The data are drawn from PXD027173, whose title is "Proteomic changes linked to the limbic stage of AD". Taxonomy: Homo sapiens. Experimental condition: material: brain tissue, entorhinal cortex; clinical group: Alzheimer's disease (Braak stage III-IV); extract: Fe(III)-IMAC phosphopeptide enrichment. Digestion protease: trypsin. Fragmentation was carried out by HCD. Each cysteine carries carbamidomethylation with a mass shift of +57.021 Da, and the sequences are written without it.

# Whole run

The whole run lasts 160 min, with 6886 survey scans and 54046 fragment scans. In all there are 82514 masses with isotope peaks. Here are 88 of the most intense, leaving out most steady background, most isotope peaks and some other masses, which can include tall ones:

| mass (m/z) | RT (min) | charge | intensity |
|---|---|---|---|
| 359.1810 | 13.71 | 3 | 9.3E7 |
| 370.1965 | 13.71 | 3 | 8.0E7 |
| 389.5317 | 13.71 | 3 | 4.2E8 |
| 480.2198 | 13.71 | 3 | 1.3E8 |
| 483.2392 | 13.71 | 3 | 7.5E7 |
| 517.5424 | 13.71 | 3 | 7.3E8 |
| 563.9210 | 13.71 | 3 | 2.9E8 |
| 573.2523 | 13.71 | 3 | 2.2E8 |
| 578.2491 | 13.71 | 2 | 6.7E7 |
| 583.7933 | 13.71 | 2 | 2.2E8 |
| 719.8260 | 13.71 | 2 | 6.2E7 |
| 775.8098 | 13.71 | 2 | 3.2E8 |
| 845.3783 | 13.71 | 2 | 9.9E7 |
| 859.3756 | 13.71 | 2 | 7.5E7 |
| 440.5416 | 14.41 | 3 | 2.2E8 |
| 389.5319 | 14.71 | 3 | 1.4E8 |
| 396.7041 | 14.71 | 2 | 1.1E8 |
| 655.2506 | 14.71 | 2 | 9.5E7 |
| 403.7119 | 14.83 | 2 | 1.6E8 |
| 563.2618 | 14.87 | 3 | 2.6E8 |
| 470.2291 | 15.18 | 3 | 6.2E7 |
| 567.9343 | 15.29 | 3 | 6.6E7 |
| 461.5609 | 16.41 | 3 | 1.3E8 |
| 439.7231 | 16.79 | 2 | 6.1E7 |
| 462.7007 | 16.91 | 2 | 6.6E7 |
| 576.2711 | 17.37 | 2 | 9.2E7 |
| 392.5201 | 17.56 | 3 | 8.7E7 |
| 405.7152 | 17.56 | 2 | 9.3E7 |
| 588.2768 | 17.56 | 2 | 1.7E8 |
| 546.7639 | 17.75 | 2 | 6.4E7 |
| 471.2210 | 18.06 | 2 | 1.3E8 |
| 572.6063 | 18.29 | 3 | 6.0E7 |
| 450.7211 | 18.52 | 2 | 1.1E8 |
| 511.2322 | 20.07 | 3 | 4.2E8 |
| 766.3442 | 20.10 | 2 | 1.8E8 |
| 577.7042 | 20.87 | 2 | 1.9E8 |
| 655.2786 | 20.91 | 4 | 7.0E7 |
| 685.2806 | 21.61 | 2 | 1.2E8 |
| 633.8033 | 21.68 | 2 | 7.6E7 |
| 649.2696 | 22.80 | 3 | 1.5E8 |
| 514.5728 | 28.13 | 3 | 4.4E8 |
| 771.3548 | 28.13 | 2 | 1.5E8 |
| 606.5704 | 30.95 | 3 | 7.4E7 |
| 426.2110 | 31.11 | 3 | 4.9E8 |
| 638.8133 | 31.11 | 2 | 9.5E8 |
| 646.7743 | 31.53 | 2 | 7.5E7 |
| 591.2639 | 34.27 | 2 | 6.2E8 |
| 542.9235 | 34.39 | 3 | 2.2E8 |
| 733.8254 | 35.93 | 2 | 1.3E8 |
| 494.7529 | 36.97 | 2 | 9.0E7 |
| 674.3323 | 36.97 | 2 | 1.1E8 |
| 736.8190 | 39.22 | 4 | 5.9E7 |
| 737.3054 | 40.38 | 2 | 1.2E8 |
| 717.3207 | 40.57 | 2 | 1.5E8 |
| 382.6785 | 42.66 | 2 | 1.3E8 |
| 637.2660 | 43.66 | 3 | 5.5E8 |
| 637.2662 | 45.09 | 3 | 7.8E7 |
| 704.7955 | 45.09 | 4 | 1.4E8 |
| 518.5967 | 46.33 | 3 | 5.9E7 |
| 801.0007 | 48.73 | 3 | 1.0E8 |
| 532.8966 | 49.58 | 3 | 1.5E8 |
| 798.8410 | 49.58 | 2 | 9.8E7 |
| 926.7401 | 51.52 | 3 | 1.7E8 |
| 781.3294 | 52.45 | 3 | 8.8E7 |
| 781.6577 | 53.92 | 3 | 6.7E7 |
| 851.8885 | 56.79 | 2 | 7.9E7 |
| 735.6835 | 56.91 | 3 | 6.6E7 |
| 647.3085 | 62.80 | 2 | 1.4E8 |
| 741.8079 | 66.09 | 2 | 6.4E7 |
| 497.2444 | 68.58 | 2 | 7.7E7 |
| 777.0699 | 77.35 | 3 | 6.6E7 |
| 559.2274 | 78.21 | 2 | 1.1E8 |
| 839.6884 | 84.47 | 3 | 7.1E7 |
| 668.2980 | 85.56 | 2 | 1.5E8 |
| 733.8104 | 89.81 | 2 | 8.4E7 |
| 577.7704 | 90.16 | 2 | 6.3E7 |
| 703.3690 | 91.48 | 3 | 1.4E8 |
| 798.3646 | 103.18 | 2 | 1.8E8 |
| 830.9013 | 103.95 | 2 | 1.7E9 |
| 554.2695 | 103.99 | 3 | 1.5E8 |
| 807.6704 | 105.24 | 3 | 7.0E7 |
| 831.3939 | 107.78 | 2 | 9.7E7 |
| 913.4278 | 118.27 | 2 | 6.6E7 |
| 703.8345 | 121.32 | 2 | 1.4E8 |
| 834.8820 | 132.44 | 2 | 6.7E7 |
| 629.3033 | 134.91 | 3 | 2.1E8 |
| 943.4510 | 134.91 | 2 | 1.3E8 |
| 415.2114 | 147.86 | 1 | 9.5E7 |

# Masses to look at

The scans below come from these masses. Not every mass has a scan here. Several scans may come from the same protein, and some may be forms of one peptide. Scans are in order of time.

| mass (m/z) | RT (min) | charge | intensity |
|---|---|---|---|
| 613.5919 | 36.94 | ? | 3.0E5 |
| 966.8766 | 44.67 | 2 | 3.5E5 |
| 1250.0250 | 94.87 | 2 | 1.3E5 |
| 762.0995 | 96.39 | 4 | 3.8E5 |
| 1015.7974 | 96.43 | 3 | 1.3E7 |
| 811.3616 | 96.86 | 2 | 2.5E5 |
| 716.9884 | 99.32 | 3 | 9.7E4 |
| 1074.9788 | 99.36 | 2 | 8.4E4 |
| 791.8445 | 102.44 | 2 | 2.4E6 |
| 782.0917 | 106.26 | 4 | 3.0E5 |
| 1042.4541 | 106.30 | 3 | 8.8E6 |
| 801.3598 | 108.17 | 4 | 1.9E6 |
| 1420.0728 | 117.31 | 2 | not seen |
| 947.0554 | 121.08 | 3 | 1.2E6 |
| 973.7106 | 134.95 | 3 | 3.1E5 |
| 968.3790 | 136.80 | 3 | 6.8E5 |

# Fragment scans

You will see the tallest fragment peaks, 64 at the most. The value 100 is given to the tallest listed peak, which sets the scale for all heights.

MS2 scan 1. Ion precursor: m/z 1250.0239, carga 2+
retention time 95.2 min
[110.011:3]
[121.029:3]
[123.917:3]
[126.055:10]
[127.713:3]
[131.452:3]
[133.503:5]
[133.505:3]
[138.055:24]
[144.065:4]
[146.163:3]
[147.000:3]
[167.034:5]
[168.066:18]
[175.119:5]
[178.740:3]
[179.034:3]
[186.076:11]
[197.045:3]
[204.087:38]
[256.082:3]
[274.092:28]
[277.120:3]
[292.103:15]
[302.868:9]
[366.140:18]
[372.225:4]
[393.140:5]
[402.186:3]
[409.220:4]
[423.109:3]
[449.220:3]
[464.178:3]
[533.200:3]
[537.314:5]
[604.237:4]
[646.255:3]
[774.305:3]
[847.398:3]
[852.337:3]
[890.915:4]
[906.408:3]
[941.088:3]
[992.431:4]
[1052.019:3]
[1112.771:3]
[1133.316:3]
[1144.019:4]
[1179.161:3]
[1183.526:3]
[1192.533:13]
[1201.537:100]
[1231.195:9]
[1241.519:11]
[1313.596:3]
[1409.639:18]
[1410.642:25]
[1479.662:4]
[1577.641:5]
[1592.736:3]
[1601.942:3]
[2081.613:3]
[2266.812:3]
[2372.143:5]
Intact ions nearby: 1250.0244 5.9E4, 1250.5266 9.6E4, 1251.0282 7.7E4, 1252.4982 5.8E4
Leading candidate: DYNAS(+79.97)ASTISPPSSMEEDKFSR, 0.35; DYNASASTIS(+79.97)PPSSMEEDKFSR, 0.25; DYNASAS(+79.97)TISPPSSMEEDKFSR, 0.20; DYNASAST(+79.97)ISPPSSMEEDKFSR, 0.10
The site of the modification is ambiguous.
Protein: Microtubule-associated protein 1B (MAP1B, P46821)
Annotation under the best match:
175.119 → y1
393.140 → b3
409.220 → y3
464.178 → b4
533.200 → b5-H3PO4
537.314 → y4
604.237 → b6-H3PO4
847.398 → y15-NH3²⁺
890.915 → y16-NH3²⁺
992.431 → b10-H3PO4
1241.519 → precursor-NH3²⁺
1409.639 → y12
1410.642 → y12 M+1
1592.736 → y14-NH3

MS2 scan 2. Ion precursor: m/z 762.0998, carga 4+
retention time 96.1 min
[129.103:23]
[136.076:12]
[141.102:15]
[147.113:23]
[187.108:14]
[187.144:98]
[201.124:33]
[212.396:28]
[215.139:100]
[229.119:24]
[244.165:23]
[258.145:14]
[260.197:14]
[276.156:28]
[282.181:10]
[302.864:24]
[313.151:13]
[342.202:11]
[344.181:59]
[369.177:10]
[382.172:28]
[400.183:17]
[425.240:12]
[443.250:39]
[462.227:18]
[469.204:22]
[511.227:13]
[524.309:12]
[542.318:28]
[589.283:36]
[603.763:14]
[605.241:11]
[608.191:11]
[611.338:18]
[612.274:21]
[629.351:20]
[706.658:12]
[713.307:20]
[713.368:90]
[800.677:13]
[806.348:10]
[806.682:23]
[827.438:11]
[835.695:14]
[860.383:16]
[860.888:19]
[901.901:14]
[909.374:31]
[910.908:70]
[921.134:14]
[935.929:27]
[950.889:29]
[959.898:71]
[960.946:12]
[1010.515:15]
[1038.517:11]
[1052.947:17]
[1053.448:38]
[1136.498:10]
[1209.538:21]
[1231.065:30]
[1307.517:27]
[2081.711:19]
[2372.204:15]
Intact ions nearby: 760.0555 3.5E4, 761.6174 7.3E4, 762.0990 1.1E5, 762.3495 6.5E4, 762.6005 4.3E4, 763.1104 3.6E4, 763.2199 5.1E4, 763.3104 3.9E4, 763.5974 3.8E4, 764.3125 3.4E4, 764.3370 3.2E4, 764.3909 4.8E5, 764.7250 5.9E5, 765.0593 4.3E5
Leading candidate: TLEVVSPSQSVTGSAGHTPYYQS(+79.97)PTDEK, 0.90
Protein: Microtubule-associated protein 1B (MAP1B, P46821)
Annotation:
129.103 → y1-H2O
136.076 → imm Y
147.113 → y1
187.108 → VS internal
187.144 → a2
201.124 → VT internal
215.139 → b2
229.119 → EV internal
258.145 → y2-H2O
276.156 → y2
313.151 → PSQ internal
342.202 → LEV internal
344.181 → b3
400.183 → SPSQ internal
425.240 → b4-H2O
443.250 → b4
524.309 → b5-H2O
542.318 → b5
589.283 → y5
611.338 → b6-H2O
629.351 → b6
806.348 → y22³⁺
806.682 → y22³⁺ M+1
860.383 → y16-H3PO4²⁺
860.888 → y16-H3PO4²⁺ M+1
909.374 → y16²⁺
910.908 → y17-H3PO4²⁺
950.889 → y17-H2O²⁺
959.898 → y17²⁺
1010.515 → b10-H2O
1052.947 → y19²⁺
1053.448 → y19²⁺ M+1
1209.538 → y10-H3PO4
1307.517 → y10

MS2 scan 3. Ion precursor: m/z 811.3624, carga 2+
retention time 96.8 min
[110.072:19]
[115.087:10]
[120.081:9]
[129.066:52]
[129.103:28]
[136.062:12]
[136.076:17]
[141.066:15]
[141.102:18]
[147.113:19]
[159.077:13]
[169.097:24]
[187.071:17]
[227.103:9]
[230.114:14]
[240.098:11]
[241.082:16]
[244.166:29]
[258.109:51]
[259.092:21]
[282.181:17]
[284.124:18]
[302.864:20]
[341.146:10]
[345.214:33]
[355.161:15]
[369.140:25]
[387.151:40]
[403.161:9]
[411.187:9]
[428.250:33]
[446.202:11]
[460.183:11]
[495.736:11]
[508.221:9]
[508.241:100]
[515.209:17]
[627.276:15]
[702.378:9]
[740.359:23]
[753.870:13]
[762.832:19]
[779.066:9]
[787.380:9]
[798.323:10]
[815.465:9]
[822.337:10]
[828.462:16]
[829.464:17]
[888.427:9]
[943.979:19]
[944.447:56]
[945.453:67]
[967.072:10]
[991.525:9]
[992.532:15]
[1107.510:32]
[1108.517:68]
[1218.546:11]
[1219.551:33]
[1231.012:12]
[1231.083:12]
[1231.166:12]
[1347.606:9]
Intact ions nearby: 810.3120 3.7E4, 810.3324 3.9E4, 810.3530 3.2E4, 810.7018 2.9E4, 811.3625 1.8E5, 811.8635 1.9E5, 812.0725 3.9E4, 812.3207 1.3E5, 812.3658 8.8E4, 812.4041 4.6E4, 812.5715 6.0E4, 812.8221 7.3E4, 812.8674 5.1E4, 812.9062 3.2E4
Leading candidate: GAEEQYGFLTT(+79.97)PTK, 0.95
Protein: Microtubule-associated protein 1B (MAP1B, P46821)
Annotation:
120.081 → imm F
129.066 → b2
129.103 → y1-H2O
136.076 → imm Y
147.113 → y1
230.114 → a3
240.098 → b3-H2O
258.109 → b3
345.214 → y3
369.140 → b4-H2O
387.151 → b4
428.250 → y4-H3PO4
508.221 → y4-H2O
515.209 → b5
627.276 → y5
740.359 → y6
944.447 → y8
945.453 → y8 M+1
1107.510 → y9
1218.546 → y10-NH3

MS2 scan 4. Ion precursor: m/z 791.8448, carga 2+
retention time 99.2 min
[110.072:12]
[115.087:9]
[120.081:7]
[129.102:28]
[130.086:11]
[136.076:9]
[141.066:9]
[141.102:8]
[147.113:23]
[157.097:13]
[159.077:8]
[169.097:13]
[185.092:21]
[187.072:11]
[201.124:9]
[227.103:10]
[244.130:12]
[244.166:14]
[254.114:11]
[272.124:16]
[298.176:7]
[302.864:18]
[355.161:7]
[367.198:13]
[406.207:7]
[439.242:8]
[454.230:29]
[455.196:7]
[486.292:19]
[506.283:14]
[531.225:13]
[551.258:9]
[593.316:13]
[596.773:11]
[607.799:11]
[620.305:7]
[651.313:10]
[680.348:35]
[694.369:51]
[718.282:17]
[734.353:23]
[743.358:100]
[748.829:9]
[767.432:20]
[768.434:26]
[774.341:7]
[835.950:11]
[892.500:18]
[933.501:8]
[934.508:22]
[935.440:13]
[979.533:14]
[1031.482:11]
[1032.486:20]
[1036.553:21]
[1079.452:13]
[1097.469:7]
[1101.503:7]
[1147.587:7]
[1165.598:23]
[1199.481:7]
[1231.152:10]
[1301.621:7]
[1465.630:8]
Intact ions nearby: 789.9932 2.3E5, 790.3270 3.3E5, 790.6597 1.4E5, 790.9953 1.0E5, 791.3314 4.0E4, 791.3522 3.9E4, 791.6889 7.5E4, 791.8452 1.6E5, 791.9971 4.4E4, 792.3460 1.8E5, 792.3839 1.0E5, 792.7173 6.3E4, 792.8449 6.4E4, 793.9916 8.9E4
Leading candidate: SPSLS(+79.97)PS(+79.97)PPSPLEK, 0.85
Protein: Microtubule-associated protein 1B (MAP1B, P46821)
Annotation:
129.102 → y1-H2O
130.086 → y1-NH3
147.113 → y1
157.097 → a2
185.092 → b2
244.130 → a3
254.114 → b3-H2O
272.124 → b3
298.176 → PSL internal
367.198 → b4-H2O
454.230 → b5-H3PO4
486.292 → y4
718.282 → b7-H3PO4
767.432 → y7
933.501 → y9-H3PO4
1031.482 → y9

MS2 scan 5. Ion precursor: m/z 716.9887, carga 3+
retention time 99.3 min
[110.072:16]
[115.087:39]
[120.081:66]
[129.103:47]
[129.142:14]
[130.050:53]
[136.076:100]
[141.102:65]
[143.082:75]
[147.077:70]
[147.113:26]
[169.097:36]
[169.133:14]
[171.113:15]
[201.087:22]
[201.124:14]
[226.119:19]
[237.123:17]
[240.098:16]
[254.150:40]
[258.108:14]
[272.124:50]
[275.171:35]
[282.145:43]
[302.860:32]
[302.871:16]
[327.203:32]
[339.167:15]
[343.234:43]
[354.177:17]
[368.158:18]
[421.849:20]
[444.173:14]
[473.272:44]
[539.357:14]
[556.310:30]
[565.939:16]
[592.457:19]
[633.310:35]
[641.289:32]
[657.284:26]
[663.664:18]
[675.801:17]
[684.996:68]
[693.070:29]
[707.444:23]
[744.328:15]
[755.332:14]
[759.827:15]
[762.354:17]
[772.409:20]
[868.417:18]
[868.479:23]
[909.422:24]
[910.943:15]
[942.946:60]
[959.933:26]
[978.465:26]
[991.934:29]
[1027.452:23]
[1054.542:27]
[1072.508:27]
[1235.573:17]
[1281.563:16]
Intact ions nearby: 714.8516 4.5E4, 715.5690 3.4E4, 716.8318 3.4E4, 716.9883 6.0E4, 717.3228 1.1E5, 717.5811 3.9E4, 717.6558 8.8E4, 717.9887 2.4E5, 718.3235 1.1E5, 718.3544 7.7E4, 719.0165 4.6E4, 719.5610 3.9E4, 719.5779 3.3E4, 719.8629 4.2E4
Leading candidate: AAEAGGAEEQYGFLTT(+79.97)PTKQ, 0.95
Protein: Microtubule-associated protein 1B (MAP1B, P46821)
Annotation:
115.087 → a2
120.081 → imm F
130.050 → y1-NH3
136.076 → imm Y
143.082 → b2
147.077 → y1
240.098 → EAG-H2O internal
258.108 → EAG internal
272.124 → b3
275.171 → y2
327.203 → PTK internal
368.158 → YGF internal
473.272 → y4
556.310 → y5-H3PO4
657.284 → b8
755.332 → y6
868.417 → y7
1072.508 → y9
1235.573 → y10

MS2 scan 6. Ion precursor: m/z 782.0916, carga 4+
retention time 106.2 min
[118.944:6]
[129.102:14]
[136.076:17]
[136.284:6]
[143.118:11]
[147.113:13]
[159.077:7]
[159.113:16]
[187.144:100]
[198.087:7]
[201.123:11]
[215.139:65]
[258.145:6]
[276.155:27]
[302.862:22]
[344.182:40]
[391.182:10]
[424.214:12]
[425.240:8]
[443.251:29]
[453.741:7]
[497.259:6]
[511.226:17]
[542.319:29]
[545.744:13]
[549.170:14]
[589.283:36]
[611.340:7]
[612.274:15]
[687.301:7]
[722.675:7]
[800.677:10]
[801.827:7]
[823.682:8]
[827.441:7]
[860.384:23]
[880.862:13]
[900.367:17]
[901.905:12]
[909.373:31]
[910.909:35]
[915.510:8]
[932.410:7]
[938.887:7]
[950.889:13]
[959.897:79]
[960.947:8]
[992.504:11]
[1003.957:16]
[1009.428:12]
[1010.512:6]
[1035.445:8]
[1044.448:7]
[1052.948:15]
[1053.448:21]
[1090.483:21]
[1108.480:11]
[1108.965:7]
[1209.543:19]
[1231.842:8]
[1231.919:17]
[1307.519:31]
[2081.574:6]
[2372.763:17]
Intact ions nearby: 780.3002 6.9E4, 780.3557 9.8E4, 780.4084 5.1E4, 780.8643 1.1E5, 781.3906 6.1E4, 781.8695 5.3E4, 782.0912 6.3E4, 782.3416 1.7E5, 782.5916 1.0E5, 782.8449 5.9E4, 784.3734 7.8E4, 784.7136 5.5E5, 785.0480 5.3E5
Compared with scan 2, this peptide measures about 79.97 Da heavier. Shared peaks include scan 2's b5, y1, y2, y5, y10, y16²⁺, y17²⁺ and y19²⁺.
Leading candidate: TLEVVS(+79.97)PSQSVTGSAGHTPYYQS(+79.97)PTDEK, 0.85; TLEVVSPS(+79.97)QSVTGSAGHTPYYQS(+79.97)PTDEK, 0.10
The site of the modification is ambiguous.
Protein: Microtubule-associated protein 1B (MAP1B, P46821)
Annotation under the best match:
129.102 → y1-H2O
136.076 → imm Y
147.113 → y1
159.077 → TG internal
187.144 → a2
201.123 → VT internal
215.139 → b2
258.145 → y2-H2O
276.155 → y2
344.182 → b3
391.182 → y3
425.240 → b4-H2O
443.251 → b4
542.319 → b5
589.283 → y5
611.340 → b6-H3PO4
801.827 → y13²⁺
860.384 → y16-H3PO4²⁺
880.862 → y15²⁺
900.367 → y16-H2O²⁺
909.373 → y16²⁺
910.909 → y17-H3PO4²⁺
950.889 → y17-H2O²⁺
959.897 → y17²⁺
1003.957 → y19-H3PO4²⁺
1009.428 → y18²⁺
1010.512 → b10-H3PO4
1052.948 → y19²⁺
1053.448 → y19²⁺ M+1
1090.483 → b10-H2O
1209.543 → y10-H3PO4
1307.519 → y10

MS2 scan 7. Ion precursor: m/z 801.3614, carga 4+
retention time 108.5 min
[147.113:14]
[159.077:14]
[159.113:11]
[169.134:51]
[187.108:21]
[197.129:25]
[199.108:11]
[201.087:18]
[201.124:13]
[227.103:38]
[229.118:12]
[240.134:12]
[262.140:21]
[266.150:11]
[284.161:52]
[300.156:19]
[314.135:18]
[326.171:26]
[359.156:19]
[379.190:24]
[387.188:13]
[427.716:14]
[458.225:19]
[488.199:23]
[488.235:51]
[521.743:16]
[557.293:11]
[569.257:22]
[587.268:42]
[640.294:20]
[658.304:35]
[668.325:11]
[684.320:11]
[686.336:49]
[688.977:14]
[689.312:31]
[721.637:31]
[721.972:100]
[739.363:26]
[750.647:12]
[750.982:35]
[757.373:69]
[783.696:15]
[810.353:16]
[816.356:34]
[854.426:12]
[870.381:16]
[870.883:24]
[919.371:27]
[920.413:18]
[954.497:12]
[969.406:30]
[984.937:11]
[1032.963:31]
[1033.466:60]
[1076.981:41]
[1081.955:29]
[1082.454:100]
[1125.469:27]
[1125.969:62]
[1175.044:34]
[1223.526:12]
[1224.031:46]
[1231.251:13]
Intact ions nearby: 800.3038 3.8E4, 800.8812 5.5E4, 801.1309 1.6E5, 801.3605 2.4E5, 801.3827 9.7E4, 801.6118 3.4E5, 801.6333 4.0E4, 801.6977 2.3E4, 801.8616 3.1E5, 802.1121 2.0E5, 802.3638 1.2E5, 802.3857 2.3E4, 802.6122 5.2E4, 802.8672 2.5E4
Leading candidate: VSAEAEVAPVSPEVTQEVVEEHCAS(+79.97)PEDK, 0.75; VSAEAEVAPVSPEVT(+79.97)QEVVEEHCASPEDK, 0.10
The site of the modification is ambiguous.
Protein: Microtubule-associated protein 1B (MAP1B, P46821)
Annotation under the best match:
147.113 → y1
159.113 → a2
187.108 → b2
240.134 → b3-H2O
262.140 → y2
266.150 → PVS-H2O internal
284.161 → PVS internal
300.156 → AEV internal
314.135 → SPE internal
326.171 → PEV internal
359.156 → TQE internal
387.188 → b4
458.225 → b5
488.235 → y4
569.257 → b6-H2O
587.268 → b6
668.325 → b7-H2O
684.320 → PEVTQE internal
686.336 → b7
721.637 → y18³⁺
739.363 → b8-H2O
750.647 → y19³⁺
757.373 → b8
854.426 → b9
870.381 → y15-H3PO4²⁺
870.883 → y15-H3PO4²⁺ M+1
919.371 → y15²⁺
1032.963 → y18-H3PO4²⁺
1033.466 → y18-H3PO4²⁺ M+1
1081.955 → y18²⁺
1125.469 → y19²⁺
1125.969 → y19²⁺ M+1
1223.526 → y21²⁺

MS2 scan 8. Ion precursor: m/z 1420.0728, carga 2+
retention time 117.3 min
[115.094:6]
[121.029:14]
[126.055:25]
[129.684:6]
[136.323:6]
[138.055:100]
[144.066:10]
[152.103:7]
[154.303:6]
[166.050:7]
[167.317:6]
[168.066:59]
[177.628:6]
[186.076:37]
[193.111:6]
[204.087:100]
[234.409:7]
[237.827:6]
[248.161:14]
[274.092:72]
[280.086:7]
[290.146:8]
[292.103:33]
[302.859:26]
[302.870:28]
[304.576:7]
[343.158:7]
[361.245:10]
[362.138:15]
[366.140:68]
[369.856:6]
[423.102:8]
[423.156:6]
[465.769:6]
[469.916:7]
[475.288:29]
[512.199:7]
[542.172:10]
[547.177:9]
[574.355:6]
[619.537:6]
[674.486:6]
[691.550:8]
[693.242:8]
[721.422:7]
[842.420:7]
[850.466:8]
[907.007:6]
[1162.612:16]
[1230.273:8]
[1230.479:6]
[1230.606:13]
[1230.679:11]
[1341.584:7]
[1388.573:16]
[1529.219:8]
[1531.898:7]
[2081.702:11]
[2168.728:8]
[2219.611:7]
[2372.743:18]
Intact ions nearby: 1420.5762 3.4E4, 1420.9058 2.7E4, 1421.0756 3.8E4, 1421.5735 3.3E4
Leading candidate: DVM(+15.99)SDETNNEETES(+79.97)PSQEFVNITK, 0.80; DVM(+15.99)SDETNNEET(+79.97)ESPSQEFVNITK, 0.05
The site of the modification is ambiguous.
Protein: Microtubule-associated protein 1B (MAP1B, P46821)
Annotation under the best match:
248.161 → y2
361.245 → y3
362.138 → b3
475.288 → y4
574.355 → y5
693.242 → b6
721.422 → y6
850.466 → y7
1162.612 → y10

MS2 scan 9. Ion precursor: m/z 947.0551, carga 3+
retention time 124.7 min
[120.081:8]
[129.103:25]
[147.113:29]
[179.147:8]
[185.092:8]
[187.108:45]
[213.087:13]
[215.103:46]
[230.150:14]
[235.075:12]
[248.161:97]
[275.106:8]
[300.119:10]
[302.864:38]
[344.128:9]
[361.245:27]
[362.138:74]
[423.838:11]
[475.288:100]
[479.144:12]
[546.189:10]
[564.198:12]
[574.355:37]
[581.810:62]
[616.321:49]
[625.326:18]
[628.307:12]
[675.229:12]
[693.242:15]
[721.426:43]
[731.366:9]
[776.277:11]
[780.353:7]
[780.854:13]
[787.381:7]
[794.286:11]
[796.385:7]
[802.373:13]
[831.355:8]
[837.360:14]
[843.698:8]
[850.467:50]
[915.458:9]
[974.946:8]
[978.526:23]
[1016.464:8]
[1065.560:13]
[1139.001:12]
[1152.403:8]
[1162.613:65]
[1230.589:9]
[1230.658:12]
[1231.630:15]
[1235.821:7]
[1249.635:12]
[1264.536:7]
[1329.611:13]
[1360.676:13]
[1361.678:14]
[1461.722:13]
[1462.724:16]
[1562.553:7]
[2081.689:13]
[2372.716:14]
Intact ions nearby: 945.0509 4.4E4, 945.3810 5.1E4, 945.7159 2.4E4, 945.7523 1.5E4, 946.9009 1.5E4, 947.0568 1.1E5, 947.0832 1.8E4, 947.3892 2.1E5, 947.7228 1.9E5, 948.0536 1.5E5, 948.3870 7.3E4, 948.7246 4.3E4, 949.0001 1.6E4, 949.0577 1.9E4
Leading candidate: DVM(+15.99)SDETNNEETES(+79.97)PSQEFVNITK, 0.95
Protein: Microtubule-associated protein 1B (MAP1B, P46821)
Annotation:
120.081 → imm F
129.103 → y1-H2O
147.113 → y1
185.092 → PS internal
187.108 → a2
215.103 → b2
230.150 → y2-H2O
235.075 → M(+15.99)S internal
248.161 → y2
344.128 → b3-H2O
361.245 → y3
362.138 → b3
475.288 → y4
479.144 → M(+15.99)SDE internal
546.189 → b5-H2O
564.198 → b5
574.355 → y5
581.810 → y10²⁺
616.321 → y11-H3PO4²⁺
675.229 → b6-H2O
693.242 → b6
721.426 → y6
731.366 → y13-H3PO4²⁺
776.277 → b7-H2O
780.353 → y13²⁺
780.854 → y13²⁺ M+1
794.286 → b7
850.467 → y7
978.526 → y8
1065.560 → y9
1162.613 → y10
1231.630 → y11-H3PO4
1329.611 → y11
1360.676 → y12-H3PO4
1361.678 → y12-H3PO4 M+1
1461.722 → y13-H3PO4
1462.724 → y13-H3PO4 M+1

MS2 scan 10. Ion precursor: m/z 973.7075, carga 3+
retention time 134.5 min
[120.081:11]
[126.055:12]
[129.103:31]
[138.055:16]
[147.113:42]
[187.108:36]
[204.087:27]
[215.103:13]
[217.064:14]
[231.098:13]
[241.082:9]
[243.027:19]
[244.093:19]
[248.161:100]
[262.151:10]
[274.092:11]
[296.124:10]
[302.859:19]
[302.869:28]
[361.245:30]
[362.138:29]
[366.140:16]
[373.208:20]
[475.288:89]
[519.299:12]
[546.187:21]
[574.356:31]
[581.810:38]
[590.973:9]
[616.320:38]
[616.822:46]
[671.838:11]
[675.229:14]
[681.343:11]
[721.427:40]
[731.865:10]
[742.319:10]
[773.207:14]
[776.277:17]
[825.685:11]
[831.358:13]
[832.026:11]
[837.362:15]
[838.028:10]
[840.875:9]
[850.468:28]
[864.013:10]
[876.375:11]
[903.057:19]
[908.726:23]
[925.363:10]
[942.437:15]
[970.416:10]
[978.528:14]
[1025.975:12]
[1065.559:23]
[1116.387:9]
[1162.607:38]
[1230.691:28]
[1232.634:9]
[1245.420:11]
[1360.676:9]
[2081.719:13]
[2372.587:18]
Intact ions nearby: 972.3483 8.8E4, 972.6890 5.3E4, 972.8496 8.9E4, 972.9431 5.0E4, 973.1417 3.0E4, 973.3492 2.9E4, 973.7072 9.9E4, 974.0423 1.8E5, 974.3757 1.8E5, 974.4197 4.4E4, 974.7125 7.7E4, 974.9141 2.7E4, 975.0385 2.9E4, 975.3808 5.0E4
Compared with scan 9, the neutral mass is about 79.96 Da heavier. The peaks in common include that scan's y4, y5, y6, y7, y8, y9, y10 and y10²⁺. Shifted by that mass: scan 9's b6 to 773.207.
Leading candidate: DVM(+15.99)S(+79.97)DETNNEETES(+79.97)PSQEFVNITK, 0.90
Protein: Microtubule-associated protein 1B (MAP1B, P46821)
Annotation:
120.081 → imm F
129.103 → y1-H2O
147.113 → y1
187.108 → a2
215.103 → b2
231.098 → ET internal
244.093 → NE internal
248.161 → y2
361.245 → y3
362.138 → b3
475.288 → y4
546.187 → b5-H3PO4
574.356 → y5
581.810 → y10²⁺
616.320 → y11-H3PO4²⁺
616.822 → y11-H3PO4²⁺ M+1
675.229 → b6-H3PO4
721.427 → y6
773.207 → b6
776.277 → b7-H3PO4
850.468 → y7
978.528 → y8
1065.559 → y9
1162.607 → y10
1360.676 → y12-H3PO4

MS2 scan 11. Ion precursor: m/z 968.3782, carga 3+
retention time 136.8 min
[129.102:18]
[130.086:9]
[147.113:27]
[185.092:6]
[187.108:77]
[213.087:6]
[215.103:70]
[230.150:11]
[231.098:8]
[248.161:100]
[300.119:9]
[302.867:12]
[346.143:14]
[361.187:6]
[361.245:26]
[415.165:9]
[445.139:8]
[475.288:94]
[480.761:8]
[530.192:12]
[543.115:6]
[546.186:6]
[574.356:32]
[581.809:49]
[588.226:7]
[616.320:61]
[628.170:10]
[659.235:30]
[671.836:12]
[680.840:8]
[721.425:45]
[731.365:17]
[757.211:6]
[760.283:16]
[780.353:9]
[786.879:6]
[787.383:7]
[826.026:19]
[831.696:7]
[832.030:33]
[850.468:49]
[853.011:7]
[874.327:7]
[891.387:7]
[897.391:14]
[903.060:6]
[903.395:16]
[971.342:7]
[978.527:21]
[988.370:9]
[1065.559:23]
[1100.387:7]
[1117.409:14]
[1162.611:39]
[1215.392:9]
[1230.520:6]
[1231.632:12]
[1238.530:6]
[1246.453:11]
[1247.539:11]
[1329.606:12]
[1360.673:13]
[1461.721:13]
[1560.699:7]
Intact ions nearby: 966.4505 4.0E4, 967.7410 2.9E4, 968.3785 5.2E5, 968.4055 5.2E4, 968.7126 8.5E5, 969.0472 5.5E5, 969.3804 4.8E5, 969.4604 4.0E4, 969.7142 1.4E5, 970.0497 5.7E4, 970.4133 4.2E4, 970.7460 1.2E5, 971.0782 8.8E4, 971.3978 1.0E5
Relative to scan 10, this peptide measures about 15.99 Da lighter. Shared peaks include that scan's y4, y5, y6, y7, y8, y9, y10 and y10²⁺. Shifted by that mass: scan 10's b3 to 346.143, b6 to 757.211.
Leading candidate: DVMS(+79.97)DETNNEETES(+79.97)PSQEFVNITK, 0.98
Protein: Microtubule-associated protein 1B (MAP1B, P46821)
Annotation:
129.102 → y1-H2O
130.086 → y1-NH3
147.113 → y1
185.092 → PS internal
187.108 → a2
213.087 → ET-H2O internal
215.103 → b2
230.150 → y2-H2O
231.098 → ET internal
248.161 → y2
346.143 → b3
361.187 → FVN internal
361.245 → y3
415.165 → b4-H3PO4
475.288 → y4
480.761 → y8-H2O²⁺
530.192 → b5-H3PO4
543.115 → MS(+79.97)DE internal
574.356 → y5
581.809 → y10²⁺
616.320 → y11-H3PO4²⁺
628.170 → b5
659.235 → b6-H3PO4
680.840 → y12-H3PO4²⁺
721.425 → y6
731.365 → y13-H3PO4²⁺
757.211 → b6
760.283 → b7-H3PO4
780.353 → y13²⁺
850.468 → y7
874.327 → b8-H3PO4
978.527 → y8
988.370 → b9-H3PO4
1065.559 → y9
1117.409 → b10-H3PO4
1162.611 → y10
1215.392 → b10
1230.520 → y21-H3PO4²⁺
1231.632 → y11-H3PO4
1246.453 → b11-H3PO4
1329.606 → y11
1360.673 → y12-H3PO4
1461.721 → y13-H3PO4

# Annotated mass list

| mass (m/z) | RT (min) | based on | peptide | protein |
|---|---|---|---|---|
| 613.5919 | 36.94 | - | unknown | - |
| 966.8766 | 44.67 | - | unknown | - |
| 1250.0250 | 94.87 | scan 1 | DYNAS(+79.97)ASTISPPSSMEEDKFSR (site uncertain) | MAP1B |
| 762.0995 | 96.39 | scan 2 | TLEVVSPSQSVTGSAGHTPYYQS(+79.97)PTDEK | MAP1B |
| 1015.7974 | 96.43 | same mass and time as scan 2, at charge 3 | TLEVVSPSQSVTGSAGHTPYYQS(+79.97)PTDEK | MAP1B |
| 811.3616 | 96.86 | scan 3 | GAEEQYGFLTT(+79.97)PTK | MAP1B |
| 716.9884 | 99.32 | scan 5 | AAEAGGAEEQYGFLTT(+79.97)PTKQ | MAP1B |
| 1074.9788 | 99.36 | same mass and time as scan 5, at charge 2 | AAEAGGAEEQYGFLTT(+79.97)PTKQ | MAP1B |
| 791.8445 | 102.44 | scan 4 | SPSLS(+79.97)PS(+79.97)PPSPLEK | MAP1B |
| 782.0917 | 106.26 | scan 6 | TLEVVS(+79.97)PSQSVTGSAGHTPYYQS(+79.97)PTDEK (site uncertain) | MAP1B |
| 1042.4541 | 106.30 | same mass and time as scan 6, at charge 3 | TLEVVS(+79.97)PSQSVTGSAGHTPYYQS(+79.97)PTDEK (site uncertain) | MAP1B |
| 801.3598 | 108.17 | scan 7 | VSAEAEVAPVSPEVTQEVVEEHCAS(+79.97)PEDK (site uncertain) | MAP1B |
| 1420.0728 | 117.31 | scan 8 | DVM(+15.99)SDETNNEETES(+79.97)PSQEFVNITK (site uncertain) | MAP1B |
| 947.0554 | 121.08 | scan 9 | DVM(+15.99)SDETNNEETES(+79.97)PSQEFVNITK | MAP1B |
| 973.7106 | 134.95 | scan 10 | DVM(+15.99)S(+79.97)DETNNEETES(+79.97)PSQEFVNITK | MAP1B |
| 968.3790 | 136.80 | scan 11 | DVMS(+79.97)DETNNEETES(+79.97)PSQEFVNITK | MAP1B |

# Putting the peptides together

- Scans 1, 2, 3, 4, 5, 6, 7, 8, 9, 10 and 11: 7 peptides of Microtubule-associated protein 1B (MAP1B, P46821). These scans cover residues 1052-1071, 1141-1164, 1199-1220, 1256-1269 and 1288-1344 of its 2468 residues.